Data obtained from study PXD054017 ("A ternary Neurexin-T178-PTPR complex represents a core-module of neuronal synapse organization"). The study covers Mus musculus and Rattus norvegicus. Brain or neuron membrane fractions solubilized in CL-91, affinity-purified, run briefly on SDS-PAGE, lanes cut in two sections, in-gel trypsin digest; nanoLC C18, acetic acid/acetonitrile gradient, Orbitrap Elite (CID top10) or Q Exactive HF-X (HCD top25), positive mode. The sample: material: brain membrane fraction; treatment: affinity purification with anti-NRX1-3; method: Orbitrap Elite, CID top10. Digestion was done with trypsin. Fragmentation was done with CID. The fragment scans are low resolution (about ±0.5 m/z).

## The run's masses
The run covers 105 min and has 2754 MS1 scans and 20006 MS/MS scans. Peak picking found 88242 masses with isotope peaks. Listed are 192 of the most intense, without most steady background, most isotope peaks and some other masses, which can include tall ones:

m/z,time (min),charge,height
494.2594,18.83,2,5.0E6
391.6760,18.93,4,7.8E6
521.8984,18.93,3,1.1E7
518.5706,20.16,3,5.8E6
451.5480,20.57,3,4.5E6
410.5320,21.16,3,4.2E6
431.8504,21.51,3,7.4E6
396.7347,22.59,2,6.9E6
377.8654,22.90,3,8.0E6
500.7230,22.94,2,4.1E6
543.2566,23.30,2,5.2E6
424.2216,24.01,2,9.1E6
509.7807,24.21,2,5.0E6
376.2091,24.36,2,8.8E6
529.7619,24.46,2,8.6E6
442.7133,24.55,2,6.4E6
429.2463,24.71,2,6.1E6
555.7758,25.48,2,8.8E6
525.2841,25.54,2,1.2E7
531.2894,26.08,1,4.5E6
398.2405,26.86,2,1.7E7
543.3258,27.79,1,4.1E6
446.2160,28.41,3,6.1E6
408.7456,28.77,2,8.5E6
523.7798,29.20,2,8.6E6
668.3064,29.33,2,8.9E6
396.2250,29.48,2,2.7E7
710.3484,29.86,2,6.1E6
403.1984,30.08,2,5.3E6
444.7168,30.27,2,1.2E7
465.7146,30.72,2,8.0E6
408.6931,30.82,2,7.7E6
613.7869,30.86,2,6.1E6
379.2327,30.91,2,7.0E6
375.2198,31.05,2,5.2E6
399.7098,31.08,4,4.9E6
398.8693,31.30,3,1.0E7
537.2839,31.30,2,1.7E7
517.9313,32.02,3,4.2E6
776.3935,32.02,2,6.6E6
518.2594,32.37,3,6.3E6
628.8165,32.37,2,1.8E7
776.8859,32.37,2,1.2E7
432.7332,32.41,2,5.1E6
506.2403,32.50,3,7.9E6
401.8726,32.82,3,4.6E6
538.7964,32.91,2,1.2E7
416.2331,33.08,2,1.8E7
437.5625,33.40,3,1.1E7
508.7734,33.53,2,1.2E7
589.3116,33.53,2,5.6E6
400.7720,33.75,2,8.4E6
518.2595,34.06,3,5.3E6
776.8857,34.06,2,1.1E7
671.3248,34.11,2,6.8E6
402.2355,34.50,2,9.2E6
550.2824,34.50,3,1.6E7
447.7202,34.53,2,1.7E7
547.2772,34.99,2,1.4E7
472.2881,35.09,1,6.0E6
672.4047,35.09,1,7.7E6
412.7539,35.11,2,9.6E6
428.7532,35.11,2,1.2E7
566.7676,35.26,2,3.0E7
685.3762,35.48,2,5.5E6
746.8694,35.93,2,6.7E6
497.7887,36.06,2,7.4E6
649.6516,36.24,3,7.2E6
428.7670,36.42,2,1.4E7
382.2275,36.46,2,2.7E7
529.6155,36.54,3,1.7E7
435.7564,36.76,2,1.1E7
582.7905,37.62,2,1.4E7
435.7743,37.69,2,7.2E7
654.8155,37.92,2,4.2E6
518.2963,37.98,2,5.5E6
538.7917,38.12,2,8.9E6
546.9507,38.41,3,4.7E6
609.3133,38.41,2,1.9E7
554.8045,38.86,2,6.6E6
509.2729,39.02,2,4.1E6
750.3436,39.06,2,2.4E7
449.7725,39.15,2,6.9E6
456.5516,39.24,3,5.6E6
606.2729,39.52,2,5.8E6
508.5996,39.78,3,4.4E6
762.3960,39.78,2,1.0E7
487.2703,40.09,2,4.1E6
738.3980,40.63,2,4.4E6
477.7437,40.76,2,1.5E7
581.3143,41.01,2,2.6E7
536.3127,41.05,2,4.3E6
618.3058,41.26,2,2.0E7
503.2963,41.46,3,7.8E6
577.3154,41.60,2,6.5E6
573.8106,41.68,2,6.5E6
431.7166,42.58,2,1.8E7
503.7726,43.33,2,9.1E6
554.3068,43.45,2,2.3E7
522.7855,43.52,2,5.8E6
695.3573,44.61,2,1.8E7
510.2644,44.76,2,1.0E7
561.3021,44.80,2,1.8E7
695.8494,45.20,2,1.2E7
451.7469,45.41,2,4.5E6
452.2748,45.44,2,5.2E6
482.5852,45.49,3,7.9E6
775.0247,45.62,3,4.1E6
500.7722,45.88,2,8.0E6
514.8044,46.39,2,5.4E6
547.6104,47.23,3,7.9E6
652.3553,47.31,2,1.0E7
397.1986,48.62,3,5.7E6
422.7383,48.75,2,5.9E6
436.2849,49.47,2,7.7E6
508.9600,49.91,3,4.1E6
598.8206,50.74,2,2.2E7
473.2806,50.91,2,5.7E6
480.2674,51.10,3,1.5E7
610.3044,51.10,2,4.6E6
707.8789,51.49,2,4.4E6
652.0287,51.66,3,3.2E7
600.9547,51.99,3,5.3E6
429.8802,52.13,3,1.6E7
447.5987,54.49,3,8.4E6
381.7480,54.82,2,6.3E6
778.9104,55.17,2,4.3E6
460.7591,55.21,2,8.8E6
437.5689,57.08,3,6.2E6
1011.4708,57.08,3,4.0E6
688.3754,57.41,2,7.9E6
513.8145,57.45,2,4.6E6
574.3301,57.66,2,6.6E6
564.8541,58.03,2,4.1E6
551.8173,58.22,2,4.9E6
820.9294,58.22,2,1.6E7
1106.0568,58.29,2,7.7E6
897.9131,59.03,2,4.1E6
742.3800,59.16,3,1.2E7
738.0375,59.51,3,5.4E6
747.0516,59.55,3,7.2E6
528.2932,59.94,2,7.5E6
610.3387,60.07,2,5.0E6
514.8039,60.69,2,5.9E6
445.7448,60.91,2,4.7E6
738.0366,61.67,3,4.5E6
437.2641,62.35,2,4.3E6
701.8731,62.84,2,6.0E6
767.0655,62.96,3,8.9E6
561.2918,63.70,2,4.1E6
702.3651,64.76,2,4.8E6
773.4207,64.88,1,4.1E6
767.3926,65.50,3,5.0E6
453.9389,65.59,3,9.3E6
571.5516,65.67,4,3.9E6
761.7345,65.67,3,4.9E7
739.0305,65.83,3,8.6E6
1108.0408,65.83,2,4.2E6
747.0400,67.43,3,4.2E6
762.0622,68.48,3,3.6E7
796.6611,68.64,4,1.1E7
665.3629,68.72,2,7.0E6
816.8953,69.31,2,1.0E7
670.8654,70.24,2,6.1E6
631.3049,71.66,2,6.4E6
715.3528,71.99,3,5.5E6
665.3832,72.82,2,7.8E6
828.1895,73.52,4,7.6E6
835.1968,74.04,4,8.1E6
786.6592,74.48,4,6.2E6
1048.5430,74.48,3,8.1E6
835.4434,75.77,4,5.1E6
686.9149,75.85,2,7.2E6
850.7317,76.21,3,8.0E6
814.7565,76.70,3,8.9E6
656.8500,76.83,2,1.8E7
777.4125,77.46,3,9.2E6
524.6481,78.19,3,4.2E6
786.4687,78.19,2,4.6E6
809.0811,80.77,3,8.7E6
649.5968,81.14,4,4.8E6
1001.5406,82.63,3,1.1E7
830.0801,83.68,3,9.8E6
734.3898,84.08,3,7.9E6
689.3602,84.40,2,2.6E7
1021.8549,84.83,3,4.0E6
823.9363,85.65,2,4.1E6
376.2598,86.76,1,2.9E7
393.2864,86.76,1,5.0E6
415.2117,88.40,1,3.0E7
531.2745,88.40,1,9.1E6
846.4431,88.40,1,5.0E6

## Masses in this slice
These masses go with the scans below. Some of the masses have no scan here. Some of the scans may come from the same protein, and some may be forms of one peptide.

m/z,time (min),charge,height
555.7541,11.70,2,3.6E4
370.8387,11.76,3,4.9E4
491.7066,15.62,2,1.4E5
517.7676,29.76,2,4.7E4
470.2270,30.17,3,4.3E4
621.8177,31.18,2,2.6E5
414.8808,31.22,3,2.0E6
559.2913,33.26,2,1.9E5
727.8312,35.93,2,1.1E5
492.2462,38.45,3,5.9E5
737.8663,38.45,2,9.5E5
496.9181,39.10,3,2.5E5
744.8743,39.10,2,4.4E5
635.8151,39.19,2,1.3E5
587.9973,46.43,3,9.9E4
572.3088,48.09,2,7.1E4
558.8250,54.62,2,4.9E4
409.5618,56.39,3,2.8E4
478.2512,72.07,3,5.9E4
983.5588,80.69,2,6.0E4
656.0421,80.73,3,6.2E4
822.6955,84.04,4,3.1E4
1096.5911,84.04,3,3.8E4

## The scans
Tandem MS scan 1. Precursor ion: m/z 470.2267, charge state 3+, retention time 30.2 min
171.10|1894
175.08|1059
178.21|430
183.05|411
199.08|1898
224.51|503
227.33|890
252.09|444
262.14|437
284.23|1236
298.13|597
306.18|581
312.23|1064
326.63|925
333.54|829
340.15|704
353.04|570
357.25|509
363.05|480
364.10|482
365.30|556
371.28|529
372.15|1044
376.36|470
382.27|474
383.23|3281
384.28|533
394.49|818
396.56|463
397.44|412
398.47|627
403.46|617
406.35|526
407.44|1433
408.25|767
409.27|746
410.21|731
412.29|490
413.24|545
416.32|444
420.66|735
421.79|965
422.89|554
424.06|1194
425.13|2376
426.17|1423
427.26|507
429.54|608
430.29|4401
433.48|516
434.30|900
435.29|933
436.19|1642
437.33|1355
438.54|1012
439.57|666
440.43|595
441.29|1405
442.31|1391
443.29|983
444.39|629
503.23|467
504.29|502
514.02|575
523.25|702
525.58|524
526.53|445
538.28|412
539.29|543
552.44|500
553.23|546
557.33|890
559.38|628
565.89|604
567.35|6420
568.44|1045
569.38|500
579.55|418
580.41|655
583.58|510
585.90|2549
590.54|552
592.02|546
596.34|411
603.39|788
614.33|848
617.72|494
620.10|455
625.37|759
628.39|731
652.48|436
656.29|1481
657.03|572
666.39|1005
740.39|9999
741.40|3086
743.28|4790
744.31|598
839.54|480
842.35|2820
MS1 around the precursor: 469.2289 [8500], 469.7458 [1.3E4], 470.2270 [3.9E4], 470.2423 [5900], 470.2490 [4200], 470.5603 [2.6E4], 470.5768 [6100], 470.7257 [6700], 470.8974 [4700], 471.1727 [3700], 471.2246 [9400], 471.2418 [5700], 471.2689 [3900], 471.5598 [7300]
Peak identities: y1 +R at 175.08, y2 +H at 312.23, y3 +I at 425.13, y5 +LQ at 666.39, b3 +[Gln->pyro-Glu]-QDG at 284.23, b6 +AVC[Carbamidomethyl] at 614.33, b7 +E at 743.28, b7(2+) at 372.15, b5-H2O at 436.19, a2 at 199.08, b7 M+1 at 744.31
Top hit: [Gln->pyro-Glu]-QDGAVC[Carbamidomethyl]ELQIHR
Certainty: leaning
Runners-up: none in contention
Protein: Obscurin, cytoskeletal calmodulin and titin-interacting RhoGEF (Obscn, A0A0G2JUP3, Rattus norvegicus), if the peptide is right

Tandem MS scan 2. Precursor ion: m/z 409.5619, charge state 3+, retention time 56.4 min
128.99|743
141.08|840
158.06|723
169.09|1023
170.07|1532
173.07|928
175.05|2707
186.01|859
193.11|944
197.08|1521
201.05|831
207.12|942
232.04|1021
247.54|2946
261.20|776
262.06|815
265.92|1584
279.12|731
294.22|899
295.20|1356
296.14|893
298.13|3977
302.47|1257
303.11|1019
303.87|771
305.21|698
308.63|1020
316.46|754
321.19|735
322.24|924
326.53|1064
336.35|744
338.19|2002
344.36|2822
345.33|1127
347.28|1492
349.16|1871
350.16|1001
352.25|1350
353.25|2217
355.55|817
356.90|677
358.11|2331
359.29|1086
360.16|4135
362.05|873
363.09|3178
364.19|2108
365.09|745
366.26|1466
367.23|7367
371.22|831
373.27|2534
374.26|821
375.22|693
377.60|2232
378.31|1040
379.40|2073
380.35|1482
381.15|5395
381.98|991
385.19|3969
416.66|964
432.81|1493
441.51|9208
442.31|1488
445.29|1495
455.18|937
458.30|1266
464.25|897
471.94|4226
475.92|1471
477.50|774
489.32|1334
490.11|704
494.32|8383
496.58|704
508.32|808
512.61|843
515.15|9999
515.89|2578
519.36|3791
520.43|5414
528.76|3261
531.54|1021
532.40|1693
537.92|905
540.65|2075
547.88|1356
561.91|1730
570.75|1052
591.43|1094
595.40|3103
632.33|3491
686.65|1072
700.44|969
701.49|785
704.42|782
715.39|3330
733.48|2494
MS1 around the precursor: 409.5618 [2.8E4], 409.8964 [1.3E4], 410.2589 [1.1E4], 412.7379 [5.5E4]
Peak identities: y2 +YR at 338.19, y4 +VG at 494.32, y5 +T at 595.40, y5(2+) at 298.13, b4 at 519.36, b5 +I at 632.33, b6 +T at 733.48, b6(2+) at 367.23, b8(2+) +VG at 445.29, y2-NH3 at 321.19
Top hit: KWGFITVGYR
Certainty: confident
Runners-up: none in contention
Protein: BTB/POZ domain-containing protein KCTD16 (Kctd16, Q5DTY9)

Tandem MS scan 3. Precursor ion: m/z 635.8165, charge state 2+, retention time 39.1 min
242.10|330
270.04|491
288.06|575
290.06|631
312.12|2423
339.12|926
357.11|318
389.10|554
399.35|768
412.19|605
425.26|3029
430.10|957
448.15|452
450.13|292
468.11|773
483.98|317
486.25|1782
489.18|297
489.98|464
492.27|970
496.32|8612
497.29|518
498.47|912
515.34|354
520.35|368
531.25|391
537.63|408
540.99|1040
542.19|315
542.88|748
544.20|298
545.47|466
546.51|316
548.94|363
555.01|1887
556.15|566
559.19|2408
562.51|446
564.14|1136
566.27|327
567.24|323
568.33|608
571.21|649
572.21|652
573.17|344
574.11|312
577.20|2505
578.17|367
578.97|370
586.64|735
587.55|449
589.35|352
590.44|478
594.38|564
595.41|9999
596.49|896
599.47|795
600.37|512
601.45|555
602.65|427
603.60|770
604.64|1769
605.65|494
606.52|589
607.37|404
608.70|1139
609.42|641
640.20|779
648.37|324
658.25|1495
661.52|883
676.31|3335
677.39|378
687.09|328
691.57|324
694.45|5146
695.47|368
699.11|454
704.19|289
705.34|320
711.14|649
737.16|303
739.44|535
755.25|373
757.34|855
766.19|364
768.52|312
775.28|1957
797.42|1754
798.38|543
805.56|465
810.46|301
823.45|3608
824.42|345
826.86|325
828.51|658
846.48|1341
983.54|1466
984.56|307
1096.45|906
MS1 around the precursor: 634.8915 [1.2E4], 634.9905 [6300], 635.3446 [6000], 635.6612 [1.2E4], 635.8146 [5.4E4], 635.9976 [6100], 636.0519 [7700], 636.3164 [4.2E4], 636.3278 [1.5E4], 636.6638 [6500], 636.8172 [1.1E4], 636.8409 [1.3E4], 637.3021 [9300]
Peak identities: y2 +HR at 312.12, y3 +L at 425.26, y4 +A at 496.32, y5 +V at 595.41, y6 +V at 694.45, y7 +E at 823.45, y8 +C[Carbamidomethyl] at 983.54, y8(2+) at 492.27, b3 +[Formyl]-TGT at 288.06, b4 +C[Carbamidomethyl] at 448.15, b5 +E at 577.20, b6 +V at 676.31, b7 +V at 775.28, b8 +A at 846.48, b10 +LH at 1096.45, y7-H2O at 805.56, b3-H2O at 270.04, b4-H2O at 430.10, b5-H2O at 559.19, b6-H2O at 658.25, b7-H2O at 757.34, y4 M+1 at 497.29, b5 M+1 at 578.17, y5 M+1 at 596.49, y6 M+1 at 695.47, y7 M+1 at 824.42, y8 M+1 at 984.56
Top hit: [Formyl]-TGTC[Carbamidomethyl]EVVALHR
Certainty: leaning
Runners-up: T[Formyl]GTC[Carbamidomethyl]EVVALHR, doubtful
Protein: Chemokine-like protein TAFA-2 (Tafa2, Q7TPG7)

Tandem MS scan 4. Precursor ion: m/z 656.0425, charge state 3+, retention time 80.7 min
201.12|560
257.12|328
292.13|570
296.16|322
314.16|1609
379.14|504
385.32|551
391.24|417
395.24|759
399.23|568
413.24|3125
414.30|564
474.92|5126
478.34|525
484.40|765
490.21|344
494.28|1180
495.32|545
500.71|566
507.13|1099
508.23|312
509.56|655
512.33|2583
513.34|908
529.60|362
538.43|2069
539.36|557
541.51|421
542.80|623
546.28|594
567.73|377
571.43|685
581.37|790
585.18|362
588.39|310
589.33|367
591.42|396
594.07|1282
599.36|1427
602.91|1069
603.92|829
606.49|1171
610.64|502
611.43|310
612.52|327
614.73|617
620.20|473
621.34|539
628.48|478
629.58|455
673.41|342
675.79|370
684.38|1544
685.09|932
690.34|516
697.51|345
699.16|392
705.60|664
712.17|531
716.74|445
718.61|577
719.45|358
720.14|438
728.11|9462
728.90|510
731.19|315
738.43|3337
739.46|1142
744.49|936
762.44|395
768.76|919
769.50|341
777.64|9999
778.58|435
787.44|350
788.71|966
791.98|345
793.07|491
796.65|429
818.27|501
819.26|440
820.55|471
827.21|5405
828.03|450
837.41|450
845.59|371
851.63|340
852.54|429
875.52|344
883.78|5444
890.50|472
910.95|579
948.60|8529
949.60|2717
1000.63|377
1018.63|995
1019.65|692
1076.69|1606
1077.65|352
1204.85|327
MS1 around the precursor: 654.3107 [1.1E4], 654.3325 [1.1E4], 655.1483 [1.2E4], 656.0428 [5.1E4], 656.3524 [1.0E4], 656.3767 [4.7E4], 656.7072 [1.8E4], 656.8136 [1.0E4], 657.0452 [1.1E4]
Peak identities: y3 +MLK at 391.24, y4 +F at 538.43, y6 +SI at 738.43, y8 +PL at 948.60, y8(2+) at 474.92, y9 +Q at 1076.69, y10(2+) +Q at 602.91, y11(2+) +Y at 684.38, y12(2+) +S at 728.11, y13(2+) +V at 777.64, y14(2+) +V at 827.21, y15(2+) +L at 883.78, b2 +SL at 201.12, b3 +L at 314.16, b4 +V at 413.24, b5 +V at 512.33, b6 +S at 599.36, b7 +Y at 762.44, b8 +Q at 890.50, b9 +Q at 1018.63, b14(2+) at 788.71, y10-H2O(2+) at 594.07, b3-H2O at 296.16, b4-H2O at 395.24, b5-H2O at 494.28, b6-H2O at 581.37, b7-H2O at 744.49, b4 M+1 at 414.30, b5 M+1 at 513.34, y4 M+1 at 539.36, y6 M+1 at 739.46, y8 M+1 at 949.60, b9 M+1 at 1019.65, y9 M+1 at 1077.65
Top hit: SLLVVSYQQPLSIFMLK
Certainty: confident
Runners-up: none in contention
Protein: Transmembrane protein 121B (Tmem121b, Q99MX7)

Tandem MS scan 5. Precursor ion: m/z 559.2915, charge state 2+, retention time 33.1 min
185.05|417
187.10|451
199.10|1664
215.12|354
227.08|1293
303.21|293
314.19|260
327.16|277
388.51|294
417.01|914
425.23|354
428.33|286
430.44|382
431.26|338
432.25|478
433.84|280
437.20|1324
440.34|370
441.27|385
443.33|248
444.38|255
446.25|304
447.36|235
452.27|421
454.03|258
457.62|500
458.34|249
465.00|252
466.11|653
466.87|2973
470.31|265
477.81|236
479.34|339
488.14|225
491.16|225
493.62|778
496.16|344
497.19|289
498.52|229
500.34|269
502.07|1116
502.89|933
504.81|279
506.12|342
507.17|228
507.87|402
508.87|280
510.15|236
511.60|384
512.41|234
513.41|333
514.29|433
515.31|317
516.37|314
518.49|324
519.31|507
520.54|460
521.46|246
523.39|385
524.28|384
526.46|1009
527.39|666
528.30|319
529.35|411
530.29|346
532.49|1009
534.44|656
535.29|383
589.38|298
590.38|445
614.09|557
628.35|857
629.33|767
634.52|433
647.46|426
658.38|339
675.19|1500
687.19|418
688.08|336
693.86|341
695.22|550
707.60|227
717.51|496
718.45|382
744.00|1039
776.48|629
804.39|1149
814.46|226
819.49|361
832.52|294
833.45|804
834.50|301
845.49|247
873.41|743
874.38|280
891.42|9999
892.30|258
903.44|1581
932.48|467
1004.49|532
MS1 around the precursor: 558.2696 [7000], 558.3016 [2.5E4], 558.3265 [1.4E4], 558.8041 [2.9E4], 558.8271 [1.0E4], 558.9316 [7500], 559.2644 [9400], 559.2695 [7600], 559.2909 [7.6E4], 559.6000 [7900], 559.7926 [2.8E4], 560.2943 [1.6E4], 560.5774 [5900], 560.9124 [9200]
Peak identities: y3 +VGK at 303.21, y4 +E at 432.25, y5 +S at 519.31, y8 +QED at 891.42, y9 +L at 1004.49, b2 +IL at 227.08, y8-H2O at 873.41, y8-H2O(2+) at 437.20, a2 at 199.10, a3 at 327.16, y8 M+1 at 892.30
Top hit: ILQEDSEVGK
Certainty: leaning
Runners-up: none in contention
Protein: RING-type E3 ubiquitin transferase (Rnf169, A0ABK0M3L9, Rattus norvegicus), if the peptide is right

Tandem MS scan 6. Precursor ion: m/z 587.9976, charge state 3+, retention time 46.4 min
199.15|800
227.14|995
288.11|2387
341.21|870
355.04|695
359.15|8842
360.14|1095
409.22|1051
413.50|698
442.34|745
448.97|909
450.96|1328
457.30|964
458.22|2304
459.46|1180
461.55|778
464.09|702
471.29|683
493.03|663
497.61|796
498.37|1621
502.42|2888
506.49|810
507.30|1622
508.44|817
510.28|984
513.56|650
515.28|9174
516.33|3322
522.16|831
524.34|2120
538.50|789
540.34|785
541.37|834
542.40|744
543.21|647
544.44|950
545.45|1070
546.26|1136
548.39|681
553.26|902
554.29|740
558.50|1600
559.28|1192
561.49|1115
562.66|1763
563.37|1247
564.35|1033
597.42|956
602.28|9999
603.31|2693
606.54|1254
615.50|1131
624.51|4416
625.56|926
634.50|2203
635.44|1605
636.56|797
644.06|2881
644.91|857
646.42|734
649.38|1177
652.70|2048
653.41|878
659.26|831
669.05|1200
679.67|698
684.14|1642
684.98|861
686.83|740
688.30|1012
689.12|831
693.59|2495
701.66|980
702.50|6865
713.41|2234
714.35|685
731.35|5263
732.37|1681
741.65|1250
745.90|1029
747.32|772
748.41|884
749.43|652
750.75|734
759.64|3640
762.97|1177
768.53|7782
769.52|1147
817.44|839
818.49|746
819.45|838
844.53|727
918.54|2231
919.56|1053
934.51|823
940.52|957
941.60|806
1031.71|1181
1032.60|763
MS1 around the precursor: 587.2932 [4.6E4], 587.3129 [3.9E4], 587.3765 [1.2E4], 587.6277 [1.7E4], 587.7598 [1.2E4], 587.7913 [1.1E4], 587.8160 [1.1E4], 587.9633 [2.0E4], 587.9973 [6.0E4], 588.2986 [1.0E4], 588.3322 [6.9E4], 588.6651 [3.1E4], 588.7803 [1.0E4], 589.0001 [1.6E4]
Peak identities: y3 +PSR at 359.15, y4 +V at 458.22, y5 +G at 515.28, y6 +S at 602.28, y7 +E at 731.35, y8 +L at 844.53, y14(2+) at 768.53, b2 +LL at 227.14, b7 at 817.44, b7(2+) at 409.22, b8 +T at 918.54, b11(2+) +LES at 624.51, y3-H2O at 341.21, a2 at 199.15, b13(2+) or b6 at 702.50, y3 M+1 at 360.14, y6 M+1 at 603.31, y7 M+1 at 732.37, b8 M+1 at 919.56
Top hit: LLIYKAS[Formyl]TLESGVPSR
Certainty: leaning
Runners-up: LLIYK[Formyl]ASTLESGVPSR, doubtful

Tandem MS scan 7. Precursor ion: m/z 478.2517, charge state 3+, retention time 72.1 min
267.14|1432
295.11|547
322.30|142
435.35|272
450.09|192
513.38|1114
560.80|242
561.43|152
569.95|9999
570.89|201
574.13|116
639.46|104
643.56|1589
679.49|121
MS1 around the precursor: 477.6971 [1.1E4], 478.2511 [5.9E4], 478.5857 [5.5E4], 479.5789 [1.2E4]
Peak identities: y2 +FR at 322.30, y3 +L at 435.35, y5 +GF at 639.46, y8(2+) +DRD at 513.38, y9(2+) +I at 569.95, y10(2+) +F at 643.56, b2 +FF at 295.11, b5 +IDR at 679.49, y9-H2O(2+) at 560.80, a2 at 267.14
Top hit: FFIDRDGFLFR
Certainty: tentative
Runners-up: FFLDRDGFLFR, tentative
Protein: BTB/POZ domain-containing protein KCTD16 (Kctd16, Q5DTY9) (or a close relative)

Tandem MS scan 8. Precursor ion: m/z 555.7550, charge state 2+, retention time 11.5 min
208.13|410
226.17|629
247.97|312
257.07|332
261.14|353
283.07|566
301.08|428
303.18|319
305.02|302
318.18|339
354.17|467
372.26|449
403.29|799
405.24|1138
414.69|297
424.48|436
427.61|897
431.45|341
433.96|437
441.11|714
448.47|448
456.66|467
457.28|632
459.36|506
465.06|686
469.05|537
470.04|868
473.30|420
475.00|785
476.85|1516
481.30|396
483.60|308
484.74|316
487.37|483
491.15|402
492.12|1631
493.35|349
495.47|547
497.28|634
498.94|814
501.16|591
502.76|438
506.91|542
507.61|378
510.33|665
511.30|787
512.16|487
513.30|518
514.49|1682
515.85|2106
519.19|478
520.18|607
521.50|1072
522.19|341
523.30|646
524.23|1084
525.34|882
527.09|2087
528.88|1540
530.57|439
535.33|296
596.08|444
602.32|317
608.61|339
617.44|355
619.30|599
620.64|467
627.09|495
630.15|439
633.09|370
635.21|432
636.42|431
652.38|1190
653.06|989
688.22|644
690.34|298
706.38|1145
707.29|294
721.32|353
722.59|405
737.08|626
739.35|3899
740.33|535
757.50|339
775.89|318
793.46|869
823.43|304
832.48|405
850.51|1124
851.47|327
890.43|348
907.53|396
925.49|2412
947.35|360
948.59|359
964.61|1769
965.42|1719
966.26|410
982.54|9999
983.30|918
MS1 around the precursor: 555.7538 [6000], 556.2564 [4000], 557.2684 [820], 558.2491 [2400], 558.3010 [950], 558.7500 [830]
Peak identities: y3 +GNK at 318.18, y4 +S at 405.24, y6 +C[Carbamidomethyl]S at 652.38, y7 +S at 739.35, y8 +W at 925.49, y9 +G at 982.54, b3 +KGW at 372.26, b4 +S at 459.36, b5 +C[Carbamidomethyl] at 619.30, b6 +S at 706.38, b7 +S at 793.46, b8 +G at 850.51, b9 +N at 964.61, b5-NH3 at 602.32, b8-H2O at 832.48, b6 M+1 at 707.29, y7 M+1 at 740.33, b8 M+1 at 851.47
Top hit: KGWSC[Carbamidomethyl]SSGNK
Certainty: confident
Runners-up: none in contention
Protein: Chemokine-like protein TAFA-2 (Tafa2, Q7TPG7)

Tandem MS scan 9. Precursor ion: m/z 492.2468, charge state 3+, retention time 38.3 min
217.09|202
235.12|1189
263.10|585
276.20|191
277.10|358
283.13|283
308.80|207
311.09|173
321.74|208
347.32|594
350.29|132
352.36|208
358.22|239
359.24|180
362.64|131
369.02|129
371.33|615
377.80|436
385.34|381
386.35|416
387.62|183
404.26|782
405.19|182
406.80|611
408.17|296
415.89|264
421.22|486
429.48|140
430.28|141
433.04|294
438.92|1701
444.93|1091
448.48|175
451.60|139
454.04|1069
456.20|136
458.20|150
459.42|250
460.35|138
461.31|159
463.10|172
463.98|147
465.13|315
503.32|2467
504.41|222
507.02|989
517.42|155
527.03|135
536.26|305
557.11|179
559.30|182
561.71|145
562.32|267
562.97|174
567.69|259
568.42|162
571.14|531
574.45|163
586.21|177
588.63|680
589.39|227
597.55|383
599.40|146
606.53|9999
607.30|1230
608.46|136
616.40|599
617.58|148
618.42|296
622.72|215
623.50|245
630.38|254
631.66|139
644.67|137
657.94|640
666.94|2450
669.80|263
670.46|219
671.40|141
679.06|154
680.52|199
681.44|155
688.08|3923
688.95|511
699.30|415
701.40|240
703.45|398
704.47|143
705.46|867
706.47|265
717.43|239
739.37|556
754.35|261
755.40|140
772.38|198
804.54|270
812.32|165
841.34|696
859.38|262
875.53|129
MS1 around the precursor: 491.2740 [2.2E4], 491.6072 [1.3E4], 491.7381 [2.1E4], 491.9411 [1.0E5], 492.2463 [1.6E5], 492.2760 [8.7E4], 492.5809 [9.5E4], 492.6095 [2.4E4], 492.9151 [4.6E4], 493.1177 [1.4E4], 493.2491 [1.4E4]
Peak identities: y3 +EQK at 404.26, y4 +V at 503.32, y5 +I at 616.40, y6 +S at 703.45, y12(2+) at 666.94, b7 at 701.40, b9 +AS at 859.38, y3 M+1 at 405.19, y4 M+1 at 504.41, y5 M+1 at 617.58, y6 M+1 at 704.47
Top hit: AAPSC[Carbamidomethyl]VDASIVEQK
Certainty: confident
Runners-up: none in contention
Protein: Chemokine-like protein TAFA-2 (Tafa2, Q7TPG7)

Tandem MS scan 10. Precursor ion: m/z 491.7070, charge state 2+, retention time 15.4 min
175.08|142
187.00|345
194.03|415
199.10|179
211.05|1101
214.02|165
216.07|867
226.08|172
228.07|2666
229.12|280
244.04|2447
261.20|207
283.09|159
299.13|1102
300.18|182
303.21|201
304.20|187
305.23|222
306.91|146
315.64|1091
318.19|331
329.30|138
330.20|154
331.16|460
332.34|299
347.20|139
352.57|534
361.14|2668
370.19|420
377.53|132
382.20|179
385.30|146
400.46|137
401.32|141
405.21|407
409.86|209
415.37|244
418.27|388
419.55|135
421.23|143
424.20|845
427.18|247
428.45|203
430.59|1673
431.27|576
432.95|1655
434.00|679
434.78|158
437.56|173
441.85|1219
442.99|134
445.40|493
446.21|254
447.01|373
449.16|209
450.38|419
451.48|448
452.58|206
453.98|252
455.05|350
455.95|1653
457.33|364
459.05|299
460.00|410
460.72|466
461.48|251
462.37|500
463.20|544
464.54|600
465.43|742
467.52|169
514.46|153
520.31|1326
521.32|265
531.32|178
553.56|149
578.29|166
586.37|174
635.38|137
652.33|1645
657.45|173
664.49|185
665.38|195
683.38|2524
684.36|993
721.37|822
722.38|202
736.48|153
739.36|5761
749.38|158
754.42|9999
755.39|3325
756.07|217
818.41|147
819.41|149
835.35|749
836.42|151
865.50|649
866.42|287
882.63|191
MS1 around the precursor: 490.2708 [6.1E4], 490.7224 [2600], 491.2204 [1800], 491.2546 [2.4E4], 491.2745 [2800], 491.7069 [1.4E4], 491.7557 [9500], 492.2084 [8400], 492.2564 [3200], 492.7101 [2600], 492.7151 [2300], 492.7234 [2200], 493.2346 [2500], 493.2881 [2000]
Compared with scan 8, the neutral mass is about 128.10 Da lighter. The peaks in common include scan 8's y3, y4, y6 and y7. Moved by the same mass: scan 8's b3 to 244.04 (b2 here), b4 to 331.16 (b3 here).
Peak identities: y2 +NK at 261.20, y3 +G at 318.19, y4 +S at 405.21, y6 +C[Carbamidomethyl]S at 652.33, y7 +S at 739.36, b2 +GW at 244.04, b3 +S at 331.16, y7-H2O at 721.37, a2 at 216.07, a3 at 303.21
Top hit: GWSC[Carbamidomethyl]SSGNK
Certainty: confident
Runners-up: none in contention
Protein: Chemokine-like protein TAFA-2 (Tafa2, Q7TPG7) (or a close relative)

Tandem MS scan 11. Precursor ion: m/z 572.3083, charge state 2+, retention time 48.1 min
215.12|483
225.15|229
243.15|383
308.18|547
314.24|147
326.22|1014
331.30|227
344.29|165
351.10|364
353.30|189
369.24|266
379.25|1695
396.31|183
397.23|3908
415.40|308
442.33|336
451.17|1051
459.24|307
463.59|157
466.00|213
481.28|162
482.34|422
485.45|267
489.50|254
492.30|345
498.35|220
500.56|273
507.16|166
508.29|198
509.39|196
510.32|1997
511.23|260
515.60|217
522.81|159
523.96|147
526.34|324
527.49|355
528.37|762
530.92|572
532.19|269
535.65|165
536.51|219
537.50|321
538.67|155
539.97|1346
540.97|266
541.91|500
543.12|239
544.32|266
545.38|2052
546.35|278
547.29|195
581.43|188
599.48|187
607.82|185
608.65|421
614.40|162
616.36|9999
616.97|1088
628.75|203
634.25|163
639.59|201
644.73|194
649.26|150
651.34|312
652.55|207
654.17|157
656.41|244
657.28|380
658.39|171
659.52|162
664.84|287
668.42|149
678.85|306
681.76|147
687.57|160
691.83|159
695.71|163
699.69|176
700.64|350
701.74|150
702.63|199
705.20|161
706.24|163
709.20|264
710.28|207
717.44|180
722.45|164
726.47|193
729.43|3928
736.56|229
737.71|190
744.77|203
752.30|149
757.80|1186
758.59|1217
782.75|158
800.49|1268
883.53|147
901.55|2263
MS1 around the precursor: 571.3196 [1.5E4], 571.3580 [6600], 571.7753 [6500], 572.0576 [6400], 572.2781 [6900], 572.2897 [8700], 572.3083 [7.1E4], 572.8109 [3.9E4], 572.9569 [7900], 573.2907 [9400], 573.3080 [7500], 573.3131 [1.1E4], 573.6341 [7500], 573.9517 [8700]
Peak identities: -
Top hit: no peptide assigned

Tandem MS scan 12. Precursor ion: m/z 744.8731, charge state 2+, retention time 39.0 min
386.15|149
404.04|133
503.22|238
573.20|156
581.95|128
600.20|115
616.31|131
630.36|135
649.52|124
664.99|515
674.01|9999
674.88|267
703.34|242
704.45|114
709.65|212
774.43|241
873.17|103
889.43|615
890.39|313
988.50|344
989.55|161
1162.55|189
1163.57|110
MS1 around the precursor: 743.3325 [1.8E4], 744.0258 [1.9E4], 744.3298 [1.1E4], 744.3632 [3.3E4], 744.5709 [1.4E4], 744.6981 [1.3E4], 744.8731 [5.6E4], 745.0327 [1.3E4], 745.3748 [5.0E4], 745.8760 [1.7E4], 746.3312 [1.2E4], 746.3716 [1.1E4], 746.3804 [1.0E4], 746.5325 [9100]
Against scan 9, this peptide measures about 14.01 Da heavier. The peaks in common include that scan's y4, y5 and y6. Shifted by that mass, divided by the ion's charge: that scan's y12(2+) to 674.01.
Peak identities: y4 at 503.22, y5 +I at 616.31, y6 +S at 703.34, y7 +A at 774.43, y8 +D at 889.43, y9 +V at 988.50, y12(2+) +PSC[Propionamide] at 674.01, y13(2+) +A at 709.65, b6 at 600.20, y12-H2O(2+) at 664.99, y6 M+1 at 704.45, y8 M+1 at 890.39, y9 M+1 at 989.55
Top hit: AAPSC[Propionamide]VDASIVEQK
Certainty: fairly confident
Runners-up: none in contention
Protein: Chemokine-like protein TAFA-2 (Tafa2, Q7TPG7)

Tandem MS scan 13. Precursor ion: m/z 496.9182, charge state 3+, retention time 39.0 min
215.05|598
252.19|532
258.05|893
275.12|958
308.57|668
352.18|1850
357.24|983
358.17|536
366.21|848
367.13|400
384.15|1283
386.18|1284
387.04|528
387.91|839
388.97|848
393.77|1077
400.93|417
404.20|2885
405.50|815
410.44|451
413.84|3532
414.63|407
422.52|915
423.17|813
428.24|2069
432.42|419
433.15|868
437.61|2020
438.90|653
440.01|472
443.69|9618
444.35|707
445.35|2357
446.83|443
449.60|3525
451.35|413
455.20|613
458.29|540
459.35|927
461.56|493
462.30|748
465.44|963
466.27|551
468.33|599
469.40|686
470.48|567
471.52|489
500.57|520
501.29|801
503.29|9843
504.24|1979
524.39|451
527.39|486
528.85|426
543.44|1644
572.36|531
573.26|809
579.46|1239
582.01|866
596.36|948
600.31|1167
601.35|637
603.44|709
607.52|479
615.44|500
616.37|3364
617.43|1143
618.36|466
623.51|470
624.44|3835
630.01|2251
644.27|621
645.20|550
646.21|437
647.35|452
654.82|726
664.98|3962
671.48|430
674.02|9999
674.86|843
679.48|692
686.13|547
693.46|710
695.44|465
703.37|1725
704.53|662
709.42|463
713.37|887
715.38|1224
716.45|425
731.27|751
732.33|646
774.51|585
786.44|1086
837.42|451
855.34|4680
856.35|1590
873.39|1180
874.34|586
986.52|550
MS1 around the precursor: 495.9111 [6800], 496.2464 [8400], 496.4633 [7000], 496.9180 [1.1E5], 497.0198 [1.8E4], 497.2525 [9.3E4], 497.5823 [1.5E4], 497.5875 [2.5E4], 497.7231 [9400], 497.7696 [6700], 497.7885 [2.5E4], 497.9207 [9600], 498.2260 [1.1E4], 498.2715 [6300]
Same neutral mass as scan 12, in a different charge state and at about the same time. The peaks in common include scan 12's b6, y4, y5, y6, y7, y12(2+) and y13(2+).
Peak identities: y2 +QK at 275.12, y3 +E at 404.20, y4 +V at 503.29, y5 +I at 616.37, y6 +S at 703.37, y6(2+) at 352.18, y7 +A at 774.51, y7(2+) at 387.91, y8(2+) +D at 445.35, y10(2+) +C[Propionamide]V at 582.01, y12(2+) +PS at 674.02, y13(2+) +A at 709.42, b5 at 501.29, b6 +V at 600.31, b7 +D at 715.38, b8 +A at 786.44, b8(2+) at 393.77, b9 +S at 873.39, b10 +I at 986.52, b11(2+) +V at 543.44, y3-H2O at 386.18, y12-H2O(2+) at 664.98, b9-H2O at 855.34, b9-H2O(2+) at 428.24, y4 M+1 at 504.24, y5 M+1 at 617.43, y6 M+1 at 704.53, b7 M+1 at 716.45, b9-H2O M+1 at 856.35, b9 M+1 at 874.34
Top hit: AAPSC[Propionamide]VDASIVEQK
Certainty: leaning
Runners-up: none in contention
Protein: Chemokine-like protein TAFA-2 (Tafa2, Q7TPG7), if the peptide is right

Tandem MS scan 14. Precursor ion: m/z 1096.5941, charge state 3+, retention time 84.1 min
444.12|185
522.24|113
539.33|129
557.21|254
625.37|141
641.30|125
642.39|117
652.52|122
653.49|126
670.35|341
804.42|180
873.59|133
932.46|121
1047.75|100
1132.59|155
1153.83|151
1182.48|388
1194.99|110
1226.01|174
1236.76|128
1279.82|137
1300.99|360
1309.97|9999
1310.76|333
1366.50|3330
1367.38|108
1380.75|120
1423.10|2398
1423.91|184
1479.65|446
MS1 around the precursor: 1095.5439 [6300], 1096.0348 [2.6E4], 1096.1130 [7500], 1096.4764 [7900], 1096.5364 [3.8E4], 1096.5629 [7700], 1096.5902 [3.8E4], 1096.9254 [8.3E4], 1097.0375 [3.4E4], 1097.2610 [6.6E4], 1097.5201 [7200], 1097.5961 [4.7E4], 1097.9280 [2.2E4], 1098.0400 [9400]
Peak identities: y6 at 804.42, y9 +SLQ at 1132.59, y11 +TF at 1380.75, y20(2+) at 1182.48, y23(2+) +PAS at 1309.97, y24(2+) +L at 1366.50, y25(2+) +I at 1423.10, y26(2+) +I at 1479.65, b5 at 557.21, b6 +L at 670.35
Top hit: SNEIILPASGLVETELQLTFSLQYPHFLK
Certainty: confident
Runners-up: none in contention
Protein: Phosphofurin acidic cluster sorting protein 1 (Pacs1, Q8K212)

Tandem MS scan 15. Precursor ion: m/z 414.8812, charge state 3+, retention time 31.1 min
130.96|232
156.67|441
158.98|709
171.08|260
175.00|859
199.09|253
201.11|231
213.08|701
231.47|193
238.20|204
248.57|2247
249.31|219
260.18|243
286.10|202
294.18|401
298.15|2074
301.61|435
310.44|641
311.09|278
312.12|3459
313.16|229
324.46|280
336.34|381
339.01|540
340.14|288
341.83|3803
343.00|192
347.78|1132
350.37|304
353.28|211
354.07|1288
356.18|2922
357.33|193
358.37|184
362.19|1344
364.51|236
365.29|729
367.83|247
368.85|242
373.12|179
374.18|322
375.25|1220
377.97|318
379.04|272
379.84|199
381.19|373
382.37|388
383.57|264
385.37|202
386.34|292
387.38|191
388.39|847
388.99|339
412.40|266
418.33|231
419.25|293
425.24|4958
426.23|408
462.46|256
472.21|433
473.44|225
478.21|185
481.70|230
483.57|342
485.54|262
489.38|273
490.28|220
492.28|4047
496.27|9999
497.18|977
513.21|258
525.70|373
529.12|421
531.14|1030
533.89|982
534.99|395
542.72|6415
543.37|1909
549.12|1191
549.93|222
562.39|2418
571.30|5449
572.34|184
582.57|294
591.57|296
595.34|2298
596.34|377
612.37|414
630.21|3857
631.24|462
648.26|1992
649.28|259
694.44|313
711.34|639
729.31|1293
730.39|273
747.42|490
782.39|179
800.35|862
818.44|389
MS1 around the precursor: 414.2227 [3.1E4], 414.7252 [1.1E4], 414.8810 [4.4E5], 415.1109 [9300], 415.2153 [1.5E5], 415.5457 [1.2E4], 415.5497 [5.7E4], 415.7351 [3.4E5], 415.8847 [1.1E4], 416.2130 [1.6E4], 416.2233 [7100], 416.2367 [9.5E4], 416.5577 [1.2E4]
Peak identities: y1 +R at 175.00, y2 +H at 312.12, y3 +L at 425.24, y4 +A at 496.27, y4(2+) at 248.57, y5 +V at 595.34, y5(2+) at 298.15, y6 +V at 694.44, y6(2+) at 347.78, y8(2+) +C[Carbamidomethyl]E at 492.28, y9(2+) +T at 542.72, y9(3+) at 362.19, y10(2+) +G at 571.30, b2 +TG at 158.98, b3 +T at 260.18, b5 +C[Carbamidomethyl]E at 549.12, b6 +V at 648.26, b8 +VA at 818.44, y9-H2O(2+) at 533.89, y10-H2O(2+) at 562.39, b5-H2O at 531.14, b6-H2O at 630.21, b7-H2O at 729.31, b8-H2O at 800.35, y3 M+1 at 426.23, y4 M+1 at 497.18, b5 M+1 at 549.93, y5 M+1 at 596.34, b6-H2O M+1 at 631.24, b6 M+1 at 649.28, b7-H2O M+1 at 730.39
Top hit: TGTC[Carbamidomethyl]EVVALHR
Certainty: confident
Runners-up: none in contention
Protein: Chemokine-like protein TAFA-2 (Tafa2, Q7TPG7)

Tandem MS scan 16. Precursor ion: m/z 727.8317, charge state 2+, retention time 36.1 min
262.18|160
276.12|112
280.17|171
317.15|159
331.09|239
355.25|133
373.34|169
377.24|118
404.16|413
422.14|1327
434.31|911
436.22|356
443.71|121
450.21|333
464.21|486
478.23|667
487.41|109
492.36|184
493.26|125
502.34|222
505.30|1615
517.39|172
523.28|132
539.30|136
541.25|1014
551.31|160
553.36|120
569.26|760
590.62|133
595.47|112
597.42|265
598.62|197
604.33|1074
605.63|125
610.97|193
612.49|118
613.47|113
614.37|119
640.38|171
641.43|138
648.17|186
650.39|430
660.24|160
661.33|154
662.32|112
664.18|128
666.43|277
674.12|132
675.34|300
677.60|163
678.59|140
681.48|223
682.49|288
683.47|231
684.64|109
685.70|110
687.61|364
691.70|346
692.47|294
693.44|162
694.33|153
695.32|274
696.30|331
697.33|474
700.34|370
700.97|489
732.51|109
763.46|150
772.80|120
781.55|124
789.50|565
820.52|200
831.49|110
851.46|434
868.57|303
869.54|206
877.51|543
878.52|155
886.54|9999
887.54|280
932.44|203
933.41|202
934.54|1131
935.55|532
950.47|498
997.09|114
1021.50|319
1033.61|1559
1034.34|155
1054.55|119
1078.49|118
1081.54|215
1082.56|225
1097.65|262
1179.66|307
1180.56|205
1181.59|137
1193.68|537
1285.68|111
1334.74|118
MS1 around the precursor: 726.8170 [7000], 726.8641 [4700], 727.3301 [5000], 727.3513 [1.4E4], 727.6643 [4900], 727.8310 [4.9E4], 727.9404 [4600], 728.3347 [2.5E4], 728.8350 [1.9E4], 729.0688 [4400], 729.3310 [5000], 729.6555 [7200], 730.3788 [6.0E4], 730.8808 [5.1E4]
Peak identities: y4 at 434.31, y5 +A at 505.30, y6 +V at 604.33, y8 +GQ at 789.50, y9 +P at 886.54, y10 +F at 1033.61, y11 +C[Carbamidomethyl] at 1193.68, y11(2+) at 597.42, b3 +C[Propionamide]SC[Carbamidomethyl] at 422.14, b4 +F at 569.26, b5 +P at 666.43, b7 +GQ at 851.46, b8 +V at 950.47, b9 +A at 1021.50, b11 +GT at 1179.66, y9-H2O at 868.57, b3-H2O at 404.16, b8-H2O at 932.44, a4 at 541.25, a6 at 695.32, y9 M+1 at 887.54, b11 M+1 at 1180.56
Top hit: C[Propionamide]SC[Carbamidomethyl]FPGQVAGTTR
Certainty: fairly confident
Runners-up: none in contention
Protein: Chemokine-like protein TAFA-2 (Tafa2, Q7TPG7) (or a close relative)

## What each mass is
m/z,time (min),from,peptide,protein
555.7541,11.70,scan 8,KGWSC[Carbamidomethyl]SSGNK,Tafa2
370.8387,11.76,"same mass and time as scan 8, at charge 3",KGWSC[Carbamidomethyl]SSGNK,Tafa2
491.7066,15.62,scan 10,GWSC[Carbamidomethyl]SSGNK,Tafa2 (or a close relative)
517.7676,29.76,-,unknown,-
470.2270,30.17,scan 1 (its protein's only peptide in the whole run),[Gln->pyro-Glu]-QDGAVC[Carbamidomethyl]ELQIHR (uncertain),"Obscn, if the peptide is right (rests on one peptide)"
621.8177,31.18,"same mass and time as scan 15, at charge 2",TGTC[Carbamidomethyl]EVVALHR,Tafa2
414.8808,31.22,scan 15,TGTC[Carbamidomethyl]EVVALHR,Tafa2
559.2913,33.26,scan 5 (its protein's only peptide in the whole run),ILQEDSEVGK (uncertain),"Rnf169, if the peptide is right (rests on one peptide)"
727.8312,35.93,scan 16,C[Propionamide]SC[Carbamidomethyl]FPGQVAGTTR,Tafa2 (or a close relative)
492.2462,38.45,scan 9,AAPSC[Carbamidomethyl]VDASIVEQK,Tafa2
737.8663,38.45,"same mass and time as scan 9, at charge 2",AAPSC[Carbamidomethyl]VDASIVEQK,Tafa2
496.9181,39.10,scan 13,AAPSC[Propionamide]VDASIVEQK (uncertain),"Tafa2, if the peptide is right"
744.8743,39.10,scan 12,AAPSC[Propionamide]VDASIVEQK,Tafa2
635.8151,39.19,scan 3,[Formyl]-TGTC[Carbamidomethyl]EVVALHR (site uncertain),Tafa2
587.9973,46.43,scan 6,LLIYKAS[Formyl]TLESGVPSR (uncertain),-
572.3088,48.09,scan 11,unknown,-
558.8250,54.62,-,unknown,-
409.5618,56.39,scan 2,KWGFITVGYR,Kctd16
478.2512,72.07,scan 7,FFIDRDGFLFR (I or L uncertain),Kctd16 (or a close relative)
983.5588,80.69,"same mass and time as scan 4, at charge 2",SLLVVSYQQPLSIFMLK,Tmem121b
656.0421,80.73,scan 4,SLLVVSYQQPLSIFMLK,Tmem121b
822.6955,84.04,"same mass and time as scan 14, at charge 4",SNEIILPASGLVETELQLTFSLQYPHFLK,Pacs1
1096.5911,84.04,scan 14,SNEIILPASGLVETELQLTFSLQYPHFLK,Pacs1

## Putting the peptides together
- Scans 2 and 7: 2 peptides of BTB/POZ domain-containing protein KCTD16 (Kctd16, Q5DTY9). These scans cover residues 73-83 and 162-171 of its 427 residues. 1 of the peptides could also come from a close relative.
- Scans 3, 8, 9, 10, 12, 15 and 16: 5 peptides of Chemokine-like protein TAFA-2 (Tafa2, Q7TPG7). These scans cover residues 41-51, 67-93 and 114-123 of its 131 residues. 2 of the peptides could also come from a close relative. Scan 13 may belong here too.